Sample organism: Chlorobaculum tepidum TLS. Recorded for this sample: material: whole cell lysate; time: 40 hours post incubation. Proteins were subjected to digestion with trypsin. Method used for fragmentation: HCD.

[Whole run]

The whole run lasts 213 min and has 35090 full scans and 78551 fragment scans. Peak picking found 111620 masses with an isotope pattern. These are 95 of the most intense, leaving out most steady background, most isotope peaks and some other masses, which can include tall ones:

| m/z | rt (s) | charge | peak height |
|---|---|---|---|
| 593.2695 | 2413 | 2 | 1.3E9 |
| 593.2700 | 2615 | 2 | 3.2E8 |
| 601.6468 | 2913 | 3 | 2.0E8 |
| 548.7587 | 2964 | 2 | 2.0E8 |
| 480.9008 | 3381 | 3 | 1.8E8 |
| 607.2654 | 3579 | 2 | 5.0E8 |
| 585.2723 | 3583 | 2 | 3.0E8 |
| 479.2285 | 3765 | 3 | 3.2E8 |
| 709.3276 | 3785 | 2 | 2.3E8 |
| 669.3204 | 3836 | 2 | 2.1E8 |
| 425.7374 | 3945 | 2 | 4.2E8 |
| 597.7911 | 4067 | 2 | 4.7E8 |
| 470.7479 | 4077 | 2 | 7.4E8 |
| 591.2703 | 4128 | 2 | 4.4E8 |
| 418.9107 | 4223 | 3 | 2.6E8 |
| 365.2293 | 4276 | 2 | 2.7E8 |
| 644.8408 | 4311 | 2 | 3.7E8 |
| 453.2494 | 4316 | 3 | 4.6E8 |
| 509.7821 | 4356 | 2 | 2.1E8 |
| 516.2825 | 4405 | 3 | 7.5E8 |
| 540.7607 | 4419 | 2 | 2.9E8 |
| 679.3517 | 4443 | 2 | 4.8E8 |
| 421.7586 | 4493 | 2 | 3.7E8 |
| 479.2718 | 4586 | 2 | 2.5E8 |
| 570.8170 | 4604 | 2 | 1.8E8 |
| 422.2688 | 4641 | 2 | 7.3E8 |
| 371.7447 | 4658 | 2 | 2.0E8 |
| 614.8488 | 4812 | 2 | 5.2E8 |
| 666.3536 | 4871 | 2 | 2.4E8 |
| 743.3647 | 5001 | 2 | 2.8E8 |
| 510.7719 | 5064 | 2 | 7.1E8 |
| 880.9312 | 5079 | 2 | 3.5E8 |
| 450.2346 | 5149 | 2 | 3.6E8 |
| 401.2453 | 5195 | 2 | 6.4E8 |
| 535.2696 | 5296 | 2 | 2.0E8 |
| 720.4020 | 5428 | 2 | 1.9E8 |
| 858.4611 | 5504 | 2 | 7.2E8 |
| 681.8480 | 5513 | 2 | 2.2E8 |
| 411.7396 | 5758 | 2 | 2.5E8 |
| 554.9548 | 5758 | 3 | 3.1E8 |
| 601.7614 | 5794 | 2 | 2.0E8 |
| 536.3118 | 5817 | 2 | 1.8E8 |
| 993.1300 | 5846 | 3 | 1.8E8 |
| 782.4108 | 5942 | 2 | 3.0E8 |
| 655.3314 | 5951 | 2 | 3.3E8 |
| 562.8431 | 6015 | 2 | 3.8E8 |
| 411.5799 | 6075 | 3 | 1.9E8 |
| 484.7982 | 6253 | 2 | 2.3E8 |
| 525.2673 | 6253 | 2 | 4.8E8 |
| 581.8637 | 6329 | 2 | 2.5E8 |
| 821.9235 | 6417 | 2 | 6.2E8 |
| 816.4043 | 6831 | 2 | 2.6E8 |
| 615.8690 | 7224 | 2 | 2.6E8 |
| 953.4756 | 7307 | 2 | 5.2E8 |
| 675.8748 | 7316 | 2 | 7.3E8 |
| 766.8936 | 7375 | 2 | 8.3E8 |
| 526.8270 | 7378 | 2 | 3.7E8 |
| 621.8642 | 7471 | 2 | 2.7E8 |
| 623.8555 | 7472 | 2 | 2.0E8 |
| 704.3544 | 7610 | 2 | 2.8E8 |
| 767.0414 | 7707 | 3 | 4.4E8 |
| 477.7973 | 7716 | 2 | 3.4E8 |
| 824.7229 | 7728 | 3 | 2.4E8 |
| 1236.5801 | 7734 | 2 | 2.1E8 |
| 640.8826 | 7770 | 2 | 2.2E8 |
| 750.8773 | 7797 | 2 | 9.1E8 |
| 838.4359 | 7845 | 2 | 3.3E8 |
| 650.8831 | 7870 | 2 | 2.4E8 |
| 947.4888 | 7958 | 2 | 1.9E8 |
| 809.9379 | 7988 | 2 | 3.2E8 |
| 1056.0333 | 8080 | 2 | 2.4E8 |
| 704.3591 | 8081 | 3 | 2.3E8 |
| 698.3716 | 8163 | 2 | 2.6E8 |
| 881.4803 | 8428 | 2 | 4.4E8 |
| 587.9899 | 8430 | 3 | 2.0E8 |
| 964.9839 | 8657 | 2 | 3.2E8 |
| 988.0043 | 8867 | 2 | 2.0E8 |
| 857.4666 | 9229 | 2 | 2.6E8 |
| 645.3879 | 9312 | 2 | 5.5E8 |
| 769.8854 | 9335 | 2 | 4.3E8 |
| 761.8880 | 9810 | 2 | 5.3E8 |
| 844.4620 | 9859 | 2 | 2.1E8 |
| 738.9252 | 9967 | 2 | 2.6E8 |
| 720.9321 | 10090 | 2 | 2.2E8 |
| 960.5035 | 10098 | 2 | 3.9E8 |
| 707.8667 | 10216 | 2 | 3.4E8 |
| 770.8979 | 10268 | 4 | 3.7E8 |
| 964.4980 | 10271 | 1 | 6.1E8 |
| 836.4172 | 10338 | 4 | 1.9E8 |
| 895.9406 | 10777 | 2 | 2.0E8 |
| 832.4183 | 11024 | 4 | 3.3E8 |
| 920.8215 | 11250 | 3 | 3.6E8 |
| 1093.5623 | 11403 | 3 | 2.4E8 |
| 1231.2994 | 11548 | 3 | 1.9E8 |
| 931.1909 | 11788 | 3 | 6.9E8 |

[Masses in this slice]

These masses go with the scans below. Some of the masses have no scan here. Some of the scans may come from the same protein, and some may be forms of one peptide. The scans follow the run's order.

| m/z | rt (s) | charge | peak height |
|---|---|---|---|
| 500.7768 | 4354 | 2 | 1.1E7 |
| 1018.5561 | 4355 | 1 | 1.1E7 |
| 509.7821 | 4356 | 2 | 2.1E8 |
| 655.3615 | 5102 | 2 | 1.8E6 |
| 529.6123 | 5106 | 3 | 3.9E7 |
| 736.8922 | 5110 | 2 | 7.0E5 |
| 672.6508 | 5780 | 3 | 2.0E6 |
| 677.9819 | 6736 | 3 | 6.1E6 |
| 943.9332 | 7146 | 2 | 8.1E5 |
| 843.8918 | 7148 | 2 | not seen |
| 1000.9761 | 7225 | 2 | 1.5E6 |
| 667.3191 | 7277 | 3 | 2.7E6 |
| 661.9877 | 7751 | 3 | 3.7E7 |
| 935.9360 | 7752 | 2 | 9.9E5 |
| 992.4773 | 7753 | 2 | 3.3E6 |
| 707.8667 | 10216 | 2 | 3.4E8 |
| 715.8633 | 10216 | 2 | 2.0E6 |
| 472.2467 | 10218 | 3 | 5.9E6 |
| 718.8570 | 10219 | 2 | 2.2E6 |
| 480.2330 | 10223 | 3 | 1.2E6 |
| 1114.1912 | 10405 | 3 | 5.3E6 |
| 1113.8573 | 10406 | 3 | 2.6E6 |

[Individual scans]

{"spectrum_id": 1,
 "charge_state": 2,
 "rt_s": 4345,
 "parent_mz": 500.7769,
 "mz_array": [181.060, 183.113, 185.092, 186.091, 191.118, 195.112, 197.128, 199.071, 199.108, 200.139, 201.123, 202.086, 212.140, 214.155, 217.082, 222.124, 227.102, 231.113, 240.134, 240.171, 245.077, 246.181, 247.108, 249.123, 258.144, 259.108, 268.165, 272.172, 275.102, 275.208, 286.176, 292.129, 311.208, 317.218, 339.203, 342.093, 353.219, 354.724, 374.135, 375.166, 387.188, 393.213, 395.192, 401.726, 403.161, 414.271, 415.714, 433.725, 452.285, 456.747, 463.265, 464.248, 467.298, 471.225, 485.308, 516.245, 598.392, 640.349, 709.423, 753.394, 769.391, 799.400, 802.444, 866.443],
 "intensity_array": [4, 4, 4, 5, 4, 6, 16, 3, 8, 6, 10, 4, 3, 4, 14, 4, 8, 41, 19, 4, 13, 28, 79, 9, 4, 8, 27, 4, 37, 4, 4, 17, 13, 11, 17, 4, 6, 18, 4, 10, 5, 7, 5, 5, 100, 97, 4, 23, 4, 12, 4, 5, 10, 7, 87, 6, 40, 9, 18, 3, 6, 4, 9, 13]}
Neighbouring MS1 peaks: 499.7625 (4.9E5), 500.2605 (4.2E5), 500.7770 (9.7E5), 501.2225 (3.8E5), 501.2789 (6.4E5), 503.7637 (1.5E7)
Matched peaks: 246.181 = y2 +VK, 317.218 = y3 +A, 414.271 = y4 +P, 485.308 = y5 +A, 598.392 = y6 +I, 275.102 = b2 +[-18.0106]-EY, 403.161 = b3 +Q, 516.245 = b4 +I, 709.423 = y7-NH3, 247.108 = a2, 375.166 = a3, 240.134 = APA internal, 268.165 = PAV internal, 292.129 = YQ internal, 339.203 = APAV internal, 353.219 = IAPA internal
Candidate: [-18.0106]-EYQIAPAVK
Confidence: fair, 75%
Protein: Sulfite reductase, dissimilatory-type, gamma subunit (dsrC-1, Q8K5F4), if the peptide is right

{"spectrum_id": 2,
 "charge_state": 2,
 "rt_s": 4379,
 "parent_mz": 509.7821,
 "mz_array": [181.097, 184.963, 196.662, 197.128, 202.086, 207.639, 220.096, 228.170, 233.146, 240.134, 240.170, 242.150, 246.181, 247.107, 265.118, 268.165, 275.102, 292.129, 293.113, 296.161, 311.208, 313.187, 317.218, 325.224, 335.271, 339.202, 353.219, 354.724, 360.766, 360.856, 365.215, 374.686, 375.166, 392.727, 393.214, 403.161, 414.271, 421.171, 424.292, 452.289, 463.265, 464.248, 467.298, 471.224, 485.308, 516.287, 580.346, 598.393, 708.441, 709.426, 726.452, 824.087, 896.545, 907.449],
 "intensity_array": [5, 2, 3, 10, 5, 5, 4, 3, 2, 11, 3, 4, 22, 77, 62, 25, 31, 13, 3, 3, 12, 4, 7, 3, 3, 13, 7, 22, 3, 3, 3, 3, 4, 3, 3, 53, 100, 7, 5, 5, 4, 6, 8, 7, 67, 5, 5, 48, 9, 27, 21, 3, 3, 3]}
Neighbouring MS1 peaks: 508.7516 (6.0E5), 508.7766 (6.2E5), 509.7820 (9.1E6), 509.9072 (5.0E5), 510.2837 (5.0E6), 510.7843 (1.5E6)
Matched peaks: 246.181 = y2 +VK, 317.218 = y3 +A, 414.271 = y4 +P, 207.639 = y4²⁺, 485.308 = y5 +A, 598.393 = y6 +I, 726.452 = y7 +Q, 293.113 = b2 +EY, 421.171 = b3 +Q, 228.170 = y2-H2O, 709.426 = y7-NH3, 275.102 = b2-H2O, 403.161 = b3-H2O, 265.118 = a2, 240.134 = APA internal, 242.150 = QI internal, 268.165 = PAV internal, 292.129 = YQ internal, 313.187 = QIA internal, 339.202 = APAV internal, 353.219 = IAPA internal
Candidate: EYQIAPAVK
Confidence: firm, 99%
Protein: Sulfite reductase, dissimilatory-type, gamma subunit (dsrC-1, Q8K5F4)

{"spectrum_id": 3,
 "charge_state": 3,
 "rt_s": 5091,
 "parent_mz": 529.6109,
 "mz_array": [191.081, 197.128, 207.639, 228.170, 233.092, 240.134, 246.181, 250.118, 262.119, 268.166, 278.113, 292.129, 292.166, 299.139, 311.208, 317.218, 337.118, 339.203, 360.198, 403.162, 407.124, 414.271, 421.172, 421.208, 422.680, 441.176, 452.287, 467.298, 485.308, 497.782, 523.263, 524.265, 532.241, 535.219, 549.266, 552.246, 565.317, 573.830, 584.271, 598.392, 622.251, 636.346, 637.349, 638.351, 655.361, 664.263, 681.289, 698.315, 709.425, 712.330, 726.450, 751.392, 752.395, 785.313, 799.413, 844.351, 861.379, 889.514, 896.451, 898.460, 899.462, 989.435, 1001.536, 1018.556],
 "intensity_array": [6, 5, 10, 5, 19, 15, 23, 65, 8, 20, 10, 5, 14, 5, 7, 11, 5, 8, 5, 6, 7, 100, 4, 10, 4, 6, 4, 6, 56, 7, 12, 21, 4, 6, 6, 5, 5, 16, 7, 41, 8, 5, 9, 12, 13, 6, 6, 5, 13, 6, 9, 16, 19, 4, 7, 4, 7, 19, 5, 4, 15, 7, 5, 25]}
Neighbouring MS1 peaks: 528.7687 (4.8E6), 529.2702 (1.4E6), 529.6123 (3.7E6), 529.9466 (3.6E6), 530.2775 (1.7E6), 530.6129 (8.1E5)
Against scan 2, this peptide measures about 568.26 Da heavier. Shared peaks include scan 2's y2, y3, y4, y4²⁺, y5, y6 and y7. Moved by the same mass: scan 2's b2 to 861.379 (b6 here), b3 to 989.435 (b7 here).
Matched peaks: 246.181 = y2 +VK, 317.218 = y3 +A, 414.271 = y4 +P, 207.639 = y4²⁺, 485.308 = y5 +A, 598.392 = y6 +I, 726.450 = y7 +Q, 889.514 = y8 +Y, 1018.556 = y9 +E, 573.830 = y10²⁺ +K, 655.361 = y11²⁺ +Y, 278.113 = b2 +NY, 441.176 = b3 +Y, 698.315 = b5 +KE, 861.379 = b6 +Y, 989.435 = b7 +Q, 228.170 = y2-H2O, 709.425 = y7-NH3, 1001.536 = y9-NH3, 565.317 = y10-NH3²⁺, 552.246 = b4-NH3, 681.289 = b5-NH3, 844.351 = b6-NH3, 422.680 = b6-NH3²⁺, 250.118 = a2, 240.134 = APA internal, 268.166 = PAV internal, 292.129 = YQ internal, 292.166 = YK internal, 339.203 = APAV internal, 403.162 = EYQ-H2O internal, 421.172 = EYQ internal, 421.208 = YKE internal, 549.266 = KEYQ internal, 584.271 = YYKE internal
Candidate: NYYKEYQIAPAVK
Confidence: firm, 99%
Protein: Sulfite reductase, dissimilatory-type, gamma subunit (dsrC-1, Q8K5F4)

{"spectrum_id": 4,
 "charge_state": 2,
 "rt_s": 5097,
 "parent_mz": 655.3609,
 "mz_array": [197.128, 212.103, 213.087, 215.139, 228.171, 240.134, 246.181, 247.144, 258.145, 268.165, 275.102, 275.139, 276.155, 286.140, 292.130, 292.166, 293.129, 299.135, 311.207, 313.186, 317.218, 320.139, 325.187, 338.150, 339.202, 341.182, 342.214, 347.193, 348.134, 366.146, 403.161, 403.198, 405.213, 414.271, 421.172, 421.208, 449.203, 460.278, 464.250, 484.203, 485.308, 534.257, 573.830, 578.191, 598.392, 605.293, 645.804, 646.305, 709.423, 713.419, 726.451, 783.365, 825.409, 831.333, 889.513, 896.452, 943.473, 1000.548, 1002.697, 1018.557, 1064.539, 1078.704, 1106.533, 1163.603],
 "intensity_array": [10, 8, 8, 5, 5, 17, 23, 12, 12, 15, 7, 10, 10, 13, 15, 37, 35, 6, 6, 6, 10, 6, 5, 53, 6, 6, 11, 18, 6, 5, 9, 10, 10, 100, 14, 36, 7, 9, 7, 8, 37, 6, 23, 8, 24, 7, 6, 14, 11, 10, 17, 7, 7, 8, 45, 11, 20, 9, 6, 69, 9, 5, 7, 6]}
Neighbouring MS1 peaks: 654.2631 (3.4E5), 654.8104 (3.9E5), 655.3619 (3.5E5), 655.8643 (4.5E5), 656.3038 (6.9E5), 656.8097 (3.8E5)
Against scan 3, the neutral mass is about 277.10 Da lighter. The peaks in common include that scan's y3, y4, y5, y6, y7, y8, y9 and y10²⁺. Shifted by that mass: scan 3's b5 to 421.208 (b3 here).
Matched peaks: 246.181 = y2 +VK, 317.218 = y3 +A, 414.271 = y4 +P, 485.308 = y5 +A, 598.392 = y6 +I, 726.451 = y7 +Q, 889.513 = y8 +Y, 1018.557 = y9 +E, 573.830 = y10²⁺ +K, 292.166 = b2 +YK, 421.208 = b3 +E, 825.409 = b6 +YQI, 896.452 = b7 +A, 1064.539 = b9 +PA, 1163.603 = b10 +V, 228.171 = y2-H2O, 709.423 = y7-NH3, 1000.548 = y9-H2O, 275.139 = b2-NH3, 403.198 = b3-H2O, 240.134 = APA internal, 258.145 = KE internal, 268.165 = PAV internal, 292.130 = YQ internal, 313.186 = QIA internal, 339.202 = APAV internal, 403.161 = EYQ-H2O internal, 405.213 = YQI internal, 421.172 = EYQ internal, 534.257 = EYQI internal
Candidate: YKEYQIAPAVK
Confidence: firm, 99%
Protein: Sulfite reductase, dissimilatory-type, gamma subunit (dsrC-1, Q8K5F4)

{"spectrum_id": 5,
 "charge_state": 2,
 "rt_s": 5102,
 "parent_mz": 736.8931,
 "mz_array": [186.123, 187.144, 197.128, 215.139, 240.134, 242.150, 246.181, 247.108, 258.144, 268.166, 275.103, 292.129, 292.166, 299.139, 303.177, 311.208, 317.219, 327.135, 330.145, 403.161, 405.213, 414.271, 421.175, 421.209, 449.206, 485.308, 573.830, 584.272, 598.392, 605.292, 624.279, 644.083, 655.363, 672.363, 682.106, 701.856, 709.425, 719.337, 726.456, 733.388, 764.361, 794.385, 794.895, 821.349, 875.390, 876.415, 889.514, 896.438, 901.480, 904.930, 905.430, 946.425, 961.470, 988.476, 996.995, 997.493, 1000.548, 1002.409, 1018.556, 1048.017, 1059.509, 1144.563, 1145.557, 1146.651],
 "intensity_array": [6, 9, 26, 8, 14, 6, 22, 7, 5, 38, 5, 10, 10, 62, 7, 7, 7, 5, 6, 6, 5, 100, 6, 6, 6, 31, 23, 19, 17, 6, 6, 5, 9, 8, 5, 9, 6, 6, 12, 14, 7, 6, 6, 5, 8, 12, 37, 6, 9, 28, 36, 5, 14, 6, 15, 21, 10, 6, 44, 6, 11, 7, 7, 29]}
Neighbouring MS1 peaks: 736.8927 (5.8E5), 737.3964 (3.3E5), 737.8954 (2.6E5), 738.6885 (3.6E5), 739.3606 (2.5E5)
Against scan 3, this peptide measures about 114.04 Da lighter. The peaks in common include that scan's y4, y5, y6, y7, y8, y9, y10²⁺ and y11²⁺. Moved by the same mass: scan 3's b3 to 327.135 (b2 here), b5 to 584.272 (b4 here), b7 to 875.390 (b6 here).
Matched peaks: 246.181 = y2 +VK, 317.219 = y3 +A, 414.271 = y4 +P, 485.308 = y5 +A, 598.392 = y6 +I, 726.456 = y7 +Q, 889.514 = y8 +Y, 1018.556 = y9 +E, 1146.651 = y10 +K, 573.830 = y10²⁺, 655.363 = y11²⁺ +Y, 327.135 = b2 +YY, 584.272 = b4 +KE, 875.390 = b6 +YQ, 988.476 = b7 +I, 1059.509 = b8 +A, 709.425 = y7-NH3, 1000.548 = y9-H2O, 299.139 = a2, 240.134 = APA internal, 242.150 = QI internal, 258.144 = KE internal, 268.166 = PAV internal, 292.129 = YQ internal, 292.166 = YK internal, 403.161 = EYQ-H2O internal, 405.213 = YQI internal, 421.175 = EYQ internal, 421.209 = YKE internal
Candidate: YYKEYQIAPAVK
Confidence: firm, 99%
Protein: Sulfite reductase, dissimilatory-type, gamma subunit (dsrC-1, Q8K5F4)

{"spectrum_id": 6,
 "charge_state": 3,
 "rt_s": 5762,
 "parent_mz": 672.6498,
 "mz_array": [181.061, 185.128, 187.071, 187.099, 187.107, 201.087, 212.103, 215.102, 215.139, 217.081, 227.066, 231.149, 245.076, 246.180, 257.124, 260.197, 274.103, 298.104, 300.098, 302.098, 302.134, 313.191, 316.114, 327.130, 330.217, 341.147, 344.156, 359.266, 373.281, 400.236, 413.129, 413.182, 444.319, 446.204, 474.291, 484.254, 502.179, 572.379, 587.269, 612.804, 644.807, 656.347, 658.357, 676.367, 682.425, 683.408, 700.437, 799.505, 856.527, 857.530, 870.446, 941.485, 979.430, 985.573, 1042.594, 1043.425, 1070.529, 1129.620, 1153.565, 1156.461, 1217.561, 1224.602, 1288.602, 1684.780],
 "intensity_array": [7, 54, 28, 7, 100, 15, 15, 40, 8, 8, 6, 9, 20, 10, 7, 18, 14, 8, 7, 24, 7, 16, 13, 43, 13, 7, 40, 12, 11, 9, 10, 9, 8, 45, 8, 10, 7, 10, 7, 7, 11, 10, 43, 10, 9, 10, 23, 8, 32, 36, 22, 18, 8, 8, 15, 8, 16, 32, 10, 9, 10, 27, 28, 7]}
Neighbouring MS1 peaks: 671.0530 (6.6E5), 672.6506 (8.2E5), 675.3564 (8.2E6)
Matched peaks: 246.180 = y2 +VK, 359.266 = y3 +L, 474.291 = y4 +D, 676.367 = y5 +W[+15.9949], 870.446 = y7 +GH, 941.485 = y8 +A, 1070.529 = y9 +E, 1217.561 = y10 +M[+15.9949], 1288.602 = y11 +A, 644.807 = y11²⁺, 185.128 = b2 +IA, 658.357 = y5-H2O, 1153.565 = y10-CH4SO, 1224.602 = y11-CH4SO, 612.804 = y11-CH4SO²⁺, 1684.780 = y15-H2O, 298.104 = AED-H2O internal, 302.098 = DEG internal, 316.114 = AED internal
Candidate: IAEDEGIAM[+15.9949]EAGHW[+15.9949]DLVK
Confidence: fair, 75%
Protein: Sulfite reductase, dissimilatory-type, gamma subunit (dsrC-1, Q8K5F4), if the peptide is right

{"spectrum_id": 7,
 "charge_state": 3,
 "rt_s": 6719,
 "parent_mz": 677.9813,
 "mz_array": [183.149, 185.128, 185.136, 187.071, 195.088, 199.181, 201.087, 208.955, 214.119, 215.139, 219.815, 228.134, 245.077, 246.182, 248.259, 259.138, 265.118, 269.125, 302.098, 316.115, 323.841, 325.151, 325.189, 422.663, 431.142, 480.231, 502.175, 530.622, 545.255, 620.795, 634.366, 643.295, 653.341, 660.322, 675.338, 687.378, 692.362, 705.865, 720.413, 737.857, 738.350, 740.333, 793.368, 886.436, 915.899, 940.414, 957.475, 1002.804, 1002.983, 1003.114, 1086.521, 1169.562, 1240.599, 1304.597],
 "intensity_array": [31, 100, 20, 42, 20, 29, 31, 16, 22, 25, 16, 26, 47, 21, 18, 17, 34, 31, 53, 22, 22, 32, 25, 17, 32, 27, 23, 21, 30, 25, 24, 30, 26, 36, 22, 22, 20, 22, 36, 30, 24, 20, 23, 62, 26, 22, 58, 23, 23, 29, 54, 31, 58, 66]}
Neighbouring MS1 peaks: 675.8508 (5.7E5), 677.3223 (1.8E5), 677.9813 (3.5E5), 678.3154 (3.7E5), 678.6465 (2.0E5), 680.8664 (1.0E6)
Matched peaks: 246.182 = y2 +VK, 692.362 = y5 +W[+31.9898]DL, 886.436 = y7 +GH, 957.475 = y8 +A, 1086.521 = y9 +E, 1304.597 = y11 +AM[+15.9949], 737.857 = y13²⁺ +GI, 185.128 = b2 +IA, 675.338 = y5-NH3, 1169.562 = y10-CH4SO, 1240.599 = y11-CH4SO, 793.368 = y14-H2O²⁺, 915.899 = y16-NH3²⁺, 302.098 = DEG internal, 316.115 = AED internal, 431.142 = EDEG internal
Candidate: IAEDEGIAM[+15.9949]EAGHW[+31.9898]DLVK
Confidence: tentative, 40%
Protein: Sulfite reductase, dissimilatory-type, gamma subunit (dsrC-1, Q8K5F4), if the peptide is right

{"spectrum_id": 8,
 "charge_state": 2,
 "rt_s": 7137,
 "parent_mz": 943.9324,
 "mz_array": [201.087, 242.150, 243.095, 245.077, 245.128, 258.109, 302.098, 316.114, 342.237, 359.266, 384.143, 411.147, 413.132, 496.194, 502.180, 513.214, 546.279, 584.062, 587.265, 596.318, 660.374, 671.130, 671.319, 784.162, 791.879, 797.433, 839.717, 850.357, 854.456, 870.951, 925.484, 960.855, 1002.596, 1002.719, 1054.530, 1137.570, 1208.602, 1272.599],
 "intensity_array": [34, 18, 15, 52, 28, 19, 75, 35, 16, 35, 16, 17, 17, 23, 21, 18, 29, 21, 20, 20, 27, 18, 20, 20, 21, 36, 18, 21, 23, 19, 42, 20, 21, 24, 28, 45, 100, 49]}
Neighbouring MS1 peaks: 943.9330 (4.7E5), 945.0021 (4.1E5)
Matched peaks: 359.266 = y3 +LVK, 660.374 = y5 +WD, 797.433 = y6 +H, 854.456 = y7 +G, 925.484 = y8 +A, 1054.530 = y9 +E, 1272.599 = y11 +AM[+15.9949], 201.087 = b2 +AE, 316.114 = b3 +D, 502.180 = b5 +EG, 342.237 = y3-NH3, 1137.570 = y10-CH4SO, 1208.602 = y11-CH4SO, 242.150 = GIA internal, 258.109 = EAG internal, 302.098 = DEG internal, 496.194 = GHWD internal
Candidate: AEDEGIAM[+15.9949]EAGHWDLVK
Confidence: firm, 99%
Protein: Sulfite reductase, dissimilatory-type, gamma subunit (dsrC-1, Q8K5F4)

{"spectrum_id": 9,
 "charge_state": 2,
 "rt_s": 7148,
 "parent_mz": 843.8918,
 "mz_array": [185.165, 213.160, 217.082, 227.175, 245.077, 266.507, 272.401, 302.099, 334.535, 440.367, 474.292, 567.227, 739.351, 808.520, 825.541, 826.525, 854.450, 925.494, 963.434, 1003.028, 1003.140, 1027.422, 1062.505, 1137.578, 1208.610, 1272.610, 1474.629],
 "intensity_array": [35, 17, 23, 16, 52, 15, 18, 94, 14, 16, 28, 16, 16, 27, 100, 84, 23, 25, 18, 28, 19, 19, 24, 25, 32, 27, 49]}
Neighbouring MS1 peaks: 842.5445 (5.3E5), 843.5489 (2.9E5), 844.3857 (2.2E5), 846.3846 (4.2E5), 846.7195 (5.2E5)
Compared with scan 8, the neutral mass is about 200.08 Da lighter. Recurring here: scan 8's y7, y8 and y11. Shifted by that mass: that scan's b5 to 302.099 (b3 here).
Matched peaks: 474.292 = y4, 854.450 = y7 +GHW, 925.494 = y8 +A, 1272.610 = y11 +AM[+15.9949]E, 245.077 = b2 +DE, 302.099 = b3 +G, 1027.422 = b10, 1137.578 = y10-CH4SO, 1208.610 = y11-CH4SO, 217.082 = a2
Candidate: DEGIAM[+15.9949]EAGHWDLVK
Confidence: firm, 99%
Protein: Sulfite reductase, dissimilatory-type, gamma subunit (dsrC-1, Q8K5F4)

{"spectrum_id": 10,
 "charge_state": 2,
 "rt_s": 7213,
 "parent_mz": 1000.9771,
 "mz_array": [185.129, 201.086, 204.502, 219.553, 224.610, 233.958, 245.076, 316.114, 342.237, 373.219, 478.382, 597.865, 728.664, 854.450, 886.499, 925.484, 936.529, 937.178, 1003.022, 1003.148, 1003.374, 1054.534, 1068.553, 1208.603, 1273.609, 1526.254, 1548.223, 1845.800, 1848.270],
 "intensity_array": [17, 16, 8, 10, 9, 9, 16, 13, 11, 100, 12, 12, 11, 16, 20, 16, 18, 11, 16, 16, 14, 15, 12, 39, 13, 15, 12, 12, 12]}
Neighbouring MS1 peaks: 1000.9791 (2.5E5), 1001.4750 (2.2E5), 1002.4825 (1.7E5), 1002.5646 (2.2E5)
Matched peaks: 854.450 = y7, 925.484 = y8 +A, 1054.534 = y9 +E, 185.129 = b2 +IA, 342.237 = y3-NH3, 1208.603 = y11-CH4SO
Candidate: IAEDEGIAM[+15.9949]EAGHWDLVK with an M+1 precursor
Confidence: tentative, 60%
Protein: Sulfite reductase, dissimilatory-type, gamma subunit (dsrC-1, Q8K5F4), if the peptide is right

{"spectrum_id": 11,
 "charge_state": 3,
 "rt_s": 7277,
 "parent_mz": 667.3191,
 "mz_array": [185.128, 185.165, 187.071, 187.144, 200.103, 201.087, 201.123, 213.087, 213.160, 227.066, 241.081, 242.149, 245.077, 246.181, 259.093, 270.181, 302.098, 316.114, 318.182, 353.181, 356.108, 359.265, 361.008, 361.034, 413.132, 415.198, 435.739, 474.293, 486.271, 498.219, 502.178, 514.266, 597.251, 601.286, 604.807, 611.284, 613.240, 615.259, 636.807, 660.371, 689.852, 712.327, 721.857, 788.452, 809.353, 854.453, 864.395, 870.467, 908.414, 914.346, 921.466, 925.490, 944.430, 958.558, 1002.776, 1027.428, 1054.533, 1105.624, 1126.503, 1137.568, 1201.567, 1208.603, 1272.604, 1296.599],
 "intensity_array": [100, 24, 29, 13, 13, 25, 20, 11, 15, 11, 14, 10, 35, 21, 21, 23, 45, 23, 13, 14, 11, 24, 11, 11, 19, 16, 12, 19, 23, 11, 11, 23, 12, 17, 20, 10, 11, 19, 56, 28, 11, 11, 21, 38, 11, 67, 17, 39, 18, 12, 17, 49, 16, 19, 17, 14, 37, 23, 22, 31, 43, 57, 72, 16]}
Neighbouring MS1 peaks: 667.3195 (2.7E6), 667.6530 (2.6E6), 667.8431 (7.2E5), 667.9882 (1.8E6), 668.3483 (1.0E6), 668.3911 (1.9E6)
Compared with scan 8, the neutral mass is about 113.09 Da heavier. Recurring here: that scan's y3, y5, y7, y8, y9 and y11. Moved by the same mass: scan 8's b5 to 615.259 (b6 here).
Matched peaks: 246.181 = y2 +VK, 359.265 = y3 +L, 474.293 = y4 +D, 660.371 = y5 +W, 854.453 = y7 +GH, 925.490 = y8 +A, 1054.533 = y9 +E, 1201.567 = y10 +M[+15.9949], 601.286 = y10²⁺, 1272.604 = y11 +A, 636.807 = y11²⁺, 721.857 = y13²⁺ +GI, 908.414 = y16²⁺ +EDE, 185.128 = b2 +IA, 615.259 = b6, 1137.568 = y10-CH4SO, 1208.603 = y11-CH4SO, 604.807 = y11-CH4SO²⁺, 597.251 = b6-H2O, 242.149 = GIA internal, 302.098 = DEG internal, 316.114 = AED internal, 415.198 = WDL internal, 514.266 = WDLV internal
Candidate: IAEDEGIAM[+15.9949]EAGHWDLVK
Confidence: firm, 99%
Protein: Sulfite reductase, dissimilatory-type, gamma subunit (dsrC-1, Q8K5F4)

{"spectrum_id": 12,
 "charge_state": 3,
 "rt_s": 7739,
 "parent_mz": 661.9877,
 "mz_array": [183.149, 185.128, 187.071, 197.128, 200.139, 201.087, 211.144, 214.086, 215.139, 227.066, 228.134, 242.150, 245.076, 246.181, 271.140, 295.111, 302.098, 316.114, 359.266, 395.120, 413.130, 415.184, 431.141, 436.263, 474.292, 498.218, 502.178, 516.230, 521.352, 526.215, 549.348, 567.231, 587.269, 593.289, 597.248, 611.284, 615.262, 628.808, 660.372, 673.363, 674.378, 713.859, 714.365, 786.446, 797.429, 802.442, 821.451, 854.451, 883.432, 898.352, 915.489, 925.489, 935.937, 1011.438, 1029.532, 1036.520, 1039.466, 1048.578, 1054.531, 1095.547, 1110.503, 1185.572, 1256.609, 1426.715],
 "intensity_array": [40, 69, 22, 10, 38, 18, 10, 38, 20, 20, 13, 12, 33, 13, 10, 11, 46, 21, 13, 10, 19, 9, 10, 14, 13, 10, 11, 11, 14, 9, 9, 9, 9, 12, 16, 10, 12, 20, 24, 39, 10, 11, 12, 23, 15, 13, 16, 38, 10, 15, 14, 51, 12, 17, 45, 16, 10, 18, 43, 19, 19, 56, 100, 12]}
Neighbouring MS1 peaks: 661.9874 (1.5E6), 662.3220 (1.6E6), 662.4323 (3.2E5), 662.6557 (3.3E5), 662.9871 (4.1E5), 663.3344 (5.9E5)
Against scan 11, the neutral mass is about 15.99 Da lighter. Shared peaks include that scan's b6, y2, y3, y4, y5, y7, y8 and y9. Moved by the same mass, divided by the ion's charge: that scan's y10 to 1185.572, y10²⁺ to 593.289, y11 to 1256.609, y11²⁺ to 628.808, y13²⁺ to 713.859.
Matched peaks: 246.181 = y2 +VK, 359.266 = y3 +L, 474.292 = y4 +D, 660.372 = y5 +W, 797.429 = y6 +H, 854.451 = y7 +G, 925.489 = y8 +A, 1054.531 = y9 +E, 1185.572 = y10 +M, 593.289 = y10²⁺, 1256.609 = y11 +A, 628.808 = y11²⁺, 1426.715 = y13 +GI, 713.859 = y13²⁺, 935.937 = y17²⁺, 185.128 = b2 +IA, 615.262 = b6, 1036.520 = y9-H2O, 597.248 = b6-H2O, 587.269 = a6, 187.071 = EG internal, 201.087 = AE internal, 227.066 = ED-H2O internal, 242.150 = GIA internal, 245.076 = ED internal, 302.098 = DEG internal, 316.114 = AED internal, 415.184 = DEGI internal, 431.141 = EDEG internal, 714.365 = y13²⁺ 13C
Candidate: IAEDEGIAMEAGHWDLVK
Confidence: firm, 99%
Protein: Sulfite reductase, dissimilatory-type, gamma subunit (dsrC-1, Q8K5F4)

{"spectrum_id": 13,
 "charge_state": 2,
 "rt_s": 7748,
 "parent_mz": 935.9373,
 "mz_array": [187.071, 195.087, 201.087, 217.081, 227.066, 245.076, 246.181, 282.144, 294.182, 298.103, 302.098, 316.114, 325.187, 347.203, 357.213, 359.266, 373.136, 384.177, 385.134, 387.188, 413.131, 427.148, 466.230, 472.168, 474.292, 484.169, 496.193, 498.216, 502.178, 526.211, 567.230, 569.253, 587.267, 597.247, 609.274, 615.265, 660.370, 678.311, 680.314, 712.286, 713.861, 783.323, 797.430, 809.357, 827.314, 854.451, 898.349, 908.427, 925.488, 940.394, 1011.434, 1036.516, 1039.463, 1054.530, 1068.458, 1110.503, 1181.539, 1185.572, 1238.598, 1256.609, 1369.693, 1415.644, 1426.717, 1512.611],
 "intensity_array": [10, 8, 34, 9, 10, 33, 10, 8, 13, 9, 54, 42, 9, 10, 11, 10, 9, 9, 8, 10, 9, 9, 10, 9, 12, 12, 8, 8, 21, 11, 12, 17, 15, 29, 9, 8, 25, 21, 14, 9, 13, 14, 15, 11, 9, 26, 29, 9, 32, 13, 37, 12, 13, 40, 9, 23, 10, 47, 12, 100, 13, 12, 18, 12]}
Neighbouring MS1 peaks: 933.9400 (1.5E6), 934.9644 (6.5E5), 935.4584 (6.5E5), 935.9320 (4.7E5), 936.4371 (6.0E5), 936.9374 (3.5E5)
Relative to scan 8, this peptide measures about 15.99 Da lighter. The peaks in common include scan 8's b3, b5, y3, y5, y6, y7, y8 and y9. Shifted by that mass: that scan's y11 to 1256.609.
Matched peaks: 246.181 = y2 +VK, 359.266 = y3 +L, 474.292 = y4 +D, 660.370 = y5 +W, 797.430 = y6 +H, 854.451 = y7 +G, 925.488 = y8 +A, 1054.530 = y9 +E, 1185.572 = y10 +M, 1256.609 = y11 +A, 1369.693 = y12 +I, 1426.717 = y13 +G, 713.861 = y13²⁺, 201.087 = b2 +AE, 316.114 = b3 +D, 502.178 = b5 +EG, 615.265 = b6 +I, 1512.611 = b14, 1036.516 = y9-H2O, 1238.598 = y11-H2O, 298.103 = b3-H2O, 427.148 = b4-H2O, 484.169 = b5-H2O, 597.247 = b6-H2O, 587.267 = a6, 187.071 = EG internal, 195.087 = GH internal, 217.081 = ED-CO internal, 227.066 = ED-H2O internal, 245.076 = ED internal, 302.098 = DEG internal, 496.193 = GHWD internal
Candidate: AEDEGIAMEAGHWDLVK
Confidence: firm, 99%
Protein: Sulfite reductase, dissimilatory-type, gamma subunit (dsrC-1, Q8K5F4)

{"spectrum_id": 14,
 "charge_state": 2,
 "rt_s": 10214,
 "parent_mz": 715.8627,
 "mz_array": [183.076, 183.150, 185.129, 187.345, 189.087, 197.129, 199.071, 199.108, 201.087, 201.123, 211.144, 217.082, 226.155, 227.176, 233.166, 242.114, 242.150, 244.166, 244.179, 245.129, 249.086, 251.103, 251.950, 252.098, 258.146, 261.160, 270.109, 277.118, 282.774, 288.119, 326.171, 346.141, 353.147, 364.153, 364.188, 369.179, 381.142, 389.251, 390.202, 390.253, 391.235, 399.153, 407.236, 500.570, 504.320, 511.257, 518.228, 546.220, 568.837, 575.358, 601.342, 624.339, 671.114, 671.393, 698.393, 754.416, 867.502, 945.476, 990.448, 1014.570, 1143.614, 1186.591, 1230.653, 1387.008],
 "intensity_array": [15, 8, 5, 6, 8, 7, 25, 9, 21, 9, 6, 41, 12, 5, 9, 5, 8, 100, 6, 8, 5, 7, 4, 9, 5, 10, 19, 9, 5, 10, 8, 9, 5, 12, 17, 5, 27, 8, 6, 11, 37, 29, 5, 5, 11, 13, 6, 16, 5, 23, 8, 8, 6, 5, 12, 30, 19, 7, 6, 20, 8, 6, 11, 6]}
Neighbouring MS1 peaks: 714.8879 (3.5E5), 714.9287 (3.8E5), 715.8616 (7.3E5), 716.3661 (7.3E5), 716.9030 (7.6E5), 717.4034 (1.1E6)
Matched peaks: none made
Candidate: no peptide assigned

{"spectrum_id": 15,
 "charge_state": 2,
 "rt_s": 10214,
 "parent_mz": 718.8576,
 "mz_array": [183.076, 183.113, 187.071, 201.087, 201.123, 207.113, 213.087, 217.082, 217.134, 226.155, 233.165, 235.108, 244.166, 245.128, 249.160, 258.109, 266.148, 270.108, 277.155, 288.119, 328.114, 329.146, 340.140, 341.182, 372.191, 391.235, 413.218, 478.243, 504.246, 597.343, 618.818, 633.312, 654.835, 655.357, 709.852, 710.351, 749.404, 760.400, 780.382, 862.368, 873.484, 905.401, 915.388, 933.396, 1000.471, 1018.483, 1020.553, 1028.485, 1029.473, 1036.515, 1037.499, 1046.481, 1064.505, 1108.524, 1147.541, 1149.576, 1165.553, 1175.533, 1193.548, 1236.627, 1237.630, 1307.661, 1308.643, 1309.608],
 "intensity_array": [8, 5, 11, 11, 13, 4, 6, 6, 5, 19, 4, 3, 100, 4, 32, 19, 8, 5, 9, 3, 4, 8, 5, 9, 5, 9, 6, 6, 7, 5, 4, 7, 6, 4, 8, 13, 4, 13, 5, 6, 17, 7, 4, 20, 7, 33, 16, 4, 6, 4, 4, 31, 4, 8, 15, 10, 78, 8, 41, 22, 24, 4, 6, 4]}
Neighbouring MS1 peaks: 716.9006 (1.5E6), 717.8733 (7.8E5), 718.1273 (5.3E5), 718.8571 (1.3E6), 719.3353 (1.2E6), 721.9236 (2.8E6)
Matched peaks: none made
Candidate: not identified

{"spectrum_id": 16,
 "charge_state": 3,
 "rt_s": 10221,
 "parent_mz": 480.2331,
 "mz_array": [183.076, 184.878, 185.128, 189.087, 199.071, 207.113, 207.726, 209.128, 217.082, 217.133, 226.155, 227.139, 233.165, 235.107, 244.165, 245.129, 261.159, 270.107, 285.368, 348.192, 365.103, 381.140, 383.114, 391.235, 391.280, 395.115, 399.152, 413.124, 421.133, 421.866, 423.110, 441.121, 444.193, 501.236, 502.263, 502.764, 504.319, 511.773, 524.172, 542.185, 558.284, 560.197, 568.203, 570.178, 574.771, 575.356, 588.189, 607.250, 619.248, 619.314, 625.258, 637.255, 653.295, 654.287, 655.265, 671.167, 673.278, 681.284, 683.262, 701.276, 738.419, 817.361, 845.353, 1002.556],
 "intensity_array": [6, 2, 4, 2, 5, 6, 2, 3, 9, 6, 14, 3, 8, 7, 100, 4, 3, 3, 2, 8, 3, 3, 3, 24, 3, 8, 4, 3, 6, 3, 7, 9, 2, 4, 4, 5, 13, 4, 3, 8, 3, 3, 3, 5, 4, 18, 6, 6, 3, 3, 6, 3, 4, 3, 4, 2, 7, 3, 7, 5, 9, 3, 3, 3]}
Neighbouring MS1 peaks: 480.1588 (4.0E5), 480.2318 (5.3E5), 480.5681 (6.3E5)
Matched peaks: 244.165 = y2 +PK, 391.235 = y3 +F, 504.319 = y4 +L, 575.356 = y5 +A, 738.419 = y6 +Y, 441.121 = b4, 588.189 = b5 +F, 701.276 = b6 +L, 226.155 = y2-H2O, 227.139 = y2-NH3, 423.110 = b4-H2O, 570.178 = b5-H2O, 683.262 = b6-H2O, 413.124 = a4, 560.197 = a5, 673.278 = a6, 185.128 = AL internal, 189.087 = SE-CO internal, 199.071 = SE-H2O internal, 207.113 = YA-CO internal, 217.082 = SE internal, 217.133 = FP-CO internal, 233.165 = FL-CO internal, 235.107 = YA internal, 245.129 = FP internal, 261.159 = FL internal, 348.192 = LYA internal
Candidate: EASEFLYALFPK and an aluminium ion in place of three protons (+23.958 Da), position not fixed by the fragments
Confidence: good, 90%
Protein: Sulfite reductase, dissimilatory-type, gamma subunit (dsrC-1, Q8K5F4)

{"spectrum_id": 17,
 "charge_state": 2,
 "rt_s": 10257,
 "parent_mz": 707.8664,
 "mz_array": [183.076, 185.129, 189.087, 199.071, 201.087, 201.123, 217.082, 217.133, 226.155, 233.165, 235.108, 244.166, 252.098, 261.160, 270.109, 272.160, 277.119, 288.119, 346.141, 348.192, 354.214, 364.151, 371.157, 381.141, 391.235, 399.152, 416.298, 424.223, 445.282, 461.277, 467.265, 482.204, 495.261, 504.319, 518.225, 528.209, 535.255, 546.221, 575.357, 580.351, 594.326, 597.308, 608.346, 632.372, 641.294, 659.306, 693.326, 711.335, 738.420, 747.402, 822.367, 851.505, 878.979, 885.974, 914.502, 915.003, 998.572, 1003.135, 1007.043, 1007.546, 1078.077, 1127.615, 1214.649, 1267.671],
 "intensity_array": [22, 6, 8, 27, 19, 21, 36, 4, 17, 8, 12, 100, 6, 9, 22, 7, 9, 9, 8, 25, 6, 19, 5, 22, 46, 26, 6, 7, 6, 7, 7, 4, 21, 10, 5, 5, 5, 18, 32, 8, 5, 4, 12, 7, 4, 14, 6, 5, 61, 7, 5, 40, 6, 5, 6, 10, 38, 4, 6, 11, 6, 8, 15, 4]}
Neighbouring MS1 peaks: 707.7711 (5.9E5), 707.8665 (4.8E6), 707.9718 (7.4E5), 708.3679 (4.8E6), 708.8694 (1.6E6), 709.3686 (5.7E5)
Against scan 16, the neutral mass is about 23.96 Da lighter. Recurring here: scan 16's y2, y3, y4, y5 and y6.
Matched peaks: 244.166 = y2 +PK, 391.235 = y3 +F, 504.319 = y4 +L, 575.357 = y5 +A, 738.420 = y6 +Y, 851.505 = y7 +L, 998.572 = y8 +F, 1127.615 = y9 +E, 1214.649 = y10 +S, 201.087 = b2 +EA, 288.119 = b3 +S, 226.155 = y2-H2O, 1267.671 = y11-H2O, 183.076 = b2-H2O, 270.109 = b3-H2O, 399.152 = b4-H2O, 546.221 = b5-H2O, 659.306 = b6-H2O, 822.367 = b7-H2O, 185.129 = AL internal, 189.087 = SE-CO internal, 199.071 = SE-H2O internal, 217.082 = SE internal, 233.165 = FL-CO internal, 235.108 = YA internal, 261.160 = FL internal, 277.119 = EF internal, 346.141 = SEF-H2O internal, 348.192 = LYA internal, 364.151 = SEF internal, 424.223 = FLY internal, 461.277 = LYAL internal, 495.261 = FLYA internal
Candidate: EASEFLYALFPK
Confidence: firm, 99%
Protein: Sulfite reductase, dissimilatory-type, gamma subunit (dsrC-1, Q8K5F4)

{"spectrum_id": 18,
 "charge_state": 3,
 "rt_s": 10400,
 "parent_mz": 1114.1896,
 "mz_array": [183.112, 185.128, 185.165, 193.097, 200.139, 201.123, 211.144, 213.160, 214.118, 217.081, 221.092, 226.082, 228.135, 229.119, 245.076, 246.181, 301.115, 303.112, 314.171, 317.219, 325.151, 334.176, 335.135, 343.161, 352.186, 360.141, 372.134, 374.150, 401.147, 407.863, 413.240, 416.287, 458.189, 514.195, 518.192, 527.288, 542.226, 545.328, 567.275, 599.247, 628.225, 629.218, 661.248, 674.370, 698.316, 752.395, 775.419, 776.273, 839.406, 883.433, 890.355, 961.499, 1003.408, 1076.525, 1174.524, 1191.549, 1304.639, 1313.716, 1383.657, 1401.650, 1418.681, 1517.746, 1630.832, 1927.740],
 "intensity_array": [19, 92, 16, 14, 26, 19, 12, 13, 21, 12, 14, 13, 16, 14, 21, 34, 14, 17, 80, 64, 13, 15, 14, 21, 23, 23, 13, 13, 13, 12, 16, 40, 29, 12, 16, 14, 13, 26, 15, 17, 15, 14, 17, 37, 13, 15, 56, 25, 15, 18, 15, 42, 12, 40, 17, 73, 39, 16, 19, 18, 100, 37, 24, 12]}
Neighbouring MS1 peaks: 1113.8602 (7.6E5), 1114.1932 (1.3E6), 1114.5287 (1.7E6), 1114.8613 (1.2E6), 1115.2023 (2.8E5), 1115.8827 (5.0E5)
Matched peaks: 246.181 = y2 +VK, 317.219 = y3 +A, 416.287 = y4 +V, 545.328 = y5 +E, 674.370 = y6 +E, 775.419 = y7 +T, 961.499 = y8 +W, 1076.525 = y9 +D, 1191.549 = y10 +D, 1304.639 = y11 +L, 1418.681 = y12 +N, 1517.746 = y13 +V, 1630.832 = y14 +L, 185.128 = b2 +AI, 314.171 = b3 +E, 413.240 = b4 +V, 1174.524 = y10-NH3, 1401.650 = y12-NH3, 567.275 = b6-NH3, 698.316 = b7-NH3, 883.433 = b9-H2O, 185.165 = LV-CO internal, 193.097 = GY-CO internal, 200.139 = NL-CO internal, 201.123 = EV-CO internal, 213.160 = LV internal, 214.118 = VN internal, 217.081 = TD internal, 221.092 = GY internal, 228.135 = NL internal, 229.119 = EV internal, 245.076 = DE internal, 301.115 = ENG internal, 303.112 = NGM internal, 325.151 = EVN-H2O internal, 334.176 = GYL internal, 335.135 = NGY internal, 343.161 = EVN internal, 360.141 = TEE internal, 458.189 = NLDD internal, 518.192 = DDWT internal
Candidate: AIEVNGMSVETDENGYLVNLDDWTEEVAVK with an M+1 precursor
Confidence: fair, 70%
Could also be: AIEVNGMSVETDEN[+0.9840]GYLVNLDDWTEEVAVK (speculative, 30%)
The extra dalton could be deamidation or an isotope peak.
Protein: Sulfite reductase, dissimilatory-type, gamma subunit (dsrC-1, Q8K5F4)

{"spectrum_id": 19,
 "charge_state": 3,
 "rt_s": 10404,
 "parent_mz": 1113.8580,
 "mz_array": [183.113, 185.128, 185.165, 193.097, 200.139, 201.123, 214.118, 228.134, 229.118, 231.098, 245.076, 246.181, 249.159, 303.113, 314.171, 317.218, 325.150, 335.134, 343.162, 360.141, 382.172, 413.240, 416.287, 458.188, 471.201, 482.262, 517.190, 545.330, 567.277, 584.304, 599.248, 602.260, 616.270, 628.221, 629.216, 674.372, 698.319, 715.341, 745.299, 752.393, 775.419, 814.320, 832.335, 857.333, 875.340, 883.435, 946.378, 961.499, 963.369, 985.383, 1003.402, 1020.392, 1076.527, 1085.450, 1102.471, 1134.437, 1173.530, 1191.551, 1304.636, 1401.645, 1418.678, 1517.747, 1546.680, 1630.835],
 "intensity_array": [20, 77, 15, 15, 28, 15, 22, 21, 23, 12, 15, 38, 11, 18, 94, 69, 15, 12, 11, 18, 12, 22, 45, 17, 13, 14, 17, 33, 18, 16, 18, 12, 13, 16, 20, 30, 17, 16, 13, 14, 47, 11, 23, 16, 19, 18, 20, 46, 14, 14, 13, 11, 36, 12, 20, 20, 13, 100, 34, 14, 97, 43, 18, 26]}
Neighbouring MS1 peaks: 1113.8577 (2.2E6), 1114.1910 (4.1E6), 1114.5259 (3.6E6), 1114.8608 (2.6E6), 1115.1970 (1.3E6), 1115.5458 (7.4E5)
Matched peaks: 246.181 = y2 +VK, 317.218 = y3 +A, 416.287 = y4 +V, 545.330 = y5 +E, 674.372 = y6 +E, 775.419 = y7 +T, 961.499 = y8 +W, 1076.527 = y9 +D, 1191.551 = y10 +D, 1304.636 = y11 +L, 1418.678 = y12 +N, 1517.747 = y13 +V, 1630.835 = y14 +L, 185.128 = b2 +AI, 314.171 = b3 +E, 413.240 = b4 +V, 584.304 = b6 +NG, 715.341 = b7 +M, 1546.680 = b15, 1401.645 = y12-NH3, 567.277 = b6-NH3, 698.319 = b7-NH3, 883.435 = b9-H2O, 200.139 = NL-CO internal, 201.123 = EV-CO internal, 214.118 = VN internal, 228.134 = NL internal, 229.118 = EV internal, 231.098 = ET internal, 245.076 = DE internal, 303.113 = NGM internal, 325.150 = EVN-H2O internal, 335.134 = NGY internal, 343.162 = EVN internal, 360.141 = TEE internal, 458.188 = NLDD internal
Candidate: AIEVNGMSVETDENGYLVNLDDWTEEVAVK
Confidence: firm, 99%
Protein: Sulfite reductase, dissimilatory-type, gamma subunit (dsrC-1, Q8K5F4)

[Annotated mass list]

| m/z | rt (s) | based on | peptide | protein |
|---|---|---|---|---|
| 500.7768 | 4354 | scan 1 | [-18.0106]-EYQIAPAVK (uncertain) | dsrC-1, if the peptide is right |
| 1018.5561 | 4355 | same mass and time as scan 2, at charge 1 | EYQIAPAVK | dsrC-1 |
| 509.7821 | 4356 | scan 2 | EYQIAPAVK | dsrC-1 |
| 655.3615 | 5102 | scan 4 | YKEYQIAPAVK | dsrC-1 |
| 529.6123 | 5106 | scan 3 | NYYKEYQIAPAVK | dsrC-1 |
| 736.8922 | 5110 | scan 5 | YYKEYQIAPAVK | dsrC-1 |
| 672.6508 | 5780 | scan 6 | IAEDEGIAM[+15.9949]EAGHW[+15.9949]DLVK (uncertain) | dsrC-1, if the peptide is right |
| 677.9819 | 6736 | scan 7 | IAEDEGIAM[+15.9949]EAGHW[+31.9898]DLVK (only a guess) | dsrC-1, if the peptide is right |
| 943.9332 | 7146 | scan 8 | AEDEGIAM[+15.9949]EAGHWDLVK | dsrC-1 |
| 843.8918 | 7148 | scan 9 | DEGIAM[+15.9949]EAGHWDLVK | dsrC-1 |
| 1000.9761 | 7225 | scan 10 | IAEDEGIAM[+15.9949]EAGHWDLVK with an M+1 precursor (uncertain) | dsrC-1, if the peptide is right |
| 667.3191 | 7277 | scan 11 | IAEDEGIAM[+15.9949]EAGHWDLVK | dsrC-1 |
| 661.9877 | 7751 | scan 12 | IAEDEGIAMEAGHWDLVK | dsrC-1 |
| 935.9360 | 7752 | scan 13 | AEDEGIAMEAGHWDLVK | dsrC-1 |
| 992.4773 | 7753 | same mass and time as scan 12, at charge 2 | IAEDEGIAMEAGHWDLVK | dsrC-1 |
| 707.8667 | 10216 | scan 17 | EASEFLYALFPK | dsrC-1 |
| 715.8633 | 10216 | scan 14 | not assigned | - |
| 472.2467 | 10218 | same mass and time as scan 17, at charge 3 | EASEFLYALFPK | dsrC-1 |
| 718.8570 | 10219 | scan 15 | not assigned | - |
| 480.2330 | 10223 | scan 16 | EASEFLYALFPK with an aluminium ion in place of three protons (+23.958 Da); the site is not settled | dsrC-1 |
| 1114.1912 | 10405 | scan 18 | AIEVNGMSVETDENGYLVNLDDWTEEVAVK with an M+1 precursor (uncertain) | dsrC-1 |
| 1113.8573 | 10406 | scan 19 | AIEVNGMSVETDENGYLVNLDDWTEEVAVK | dsrC-1 |

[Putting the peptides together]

- Scans 2, 3, 4, 5, 8, 9, 11, 12, 13, 16, 17, 18 and 19: 9 peptides of Sulfite reductase, dissimilatory-type, gamma subunit (dsrC-1, Q8K5F4). These scans cover residues 2-49, 53-65 and 81-92 of its 111 residues. Scans 1, 6, 7 and 10 may belong here too.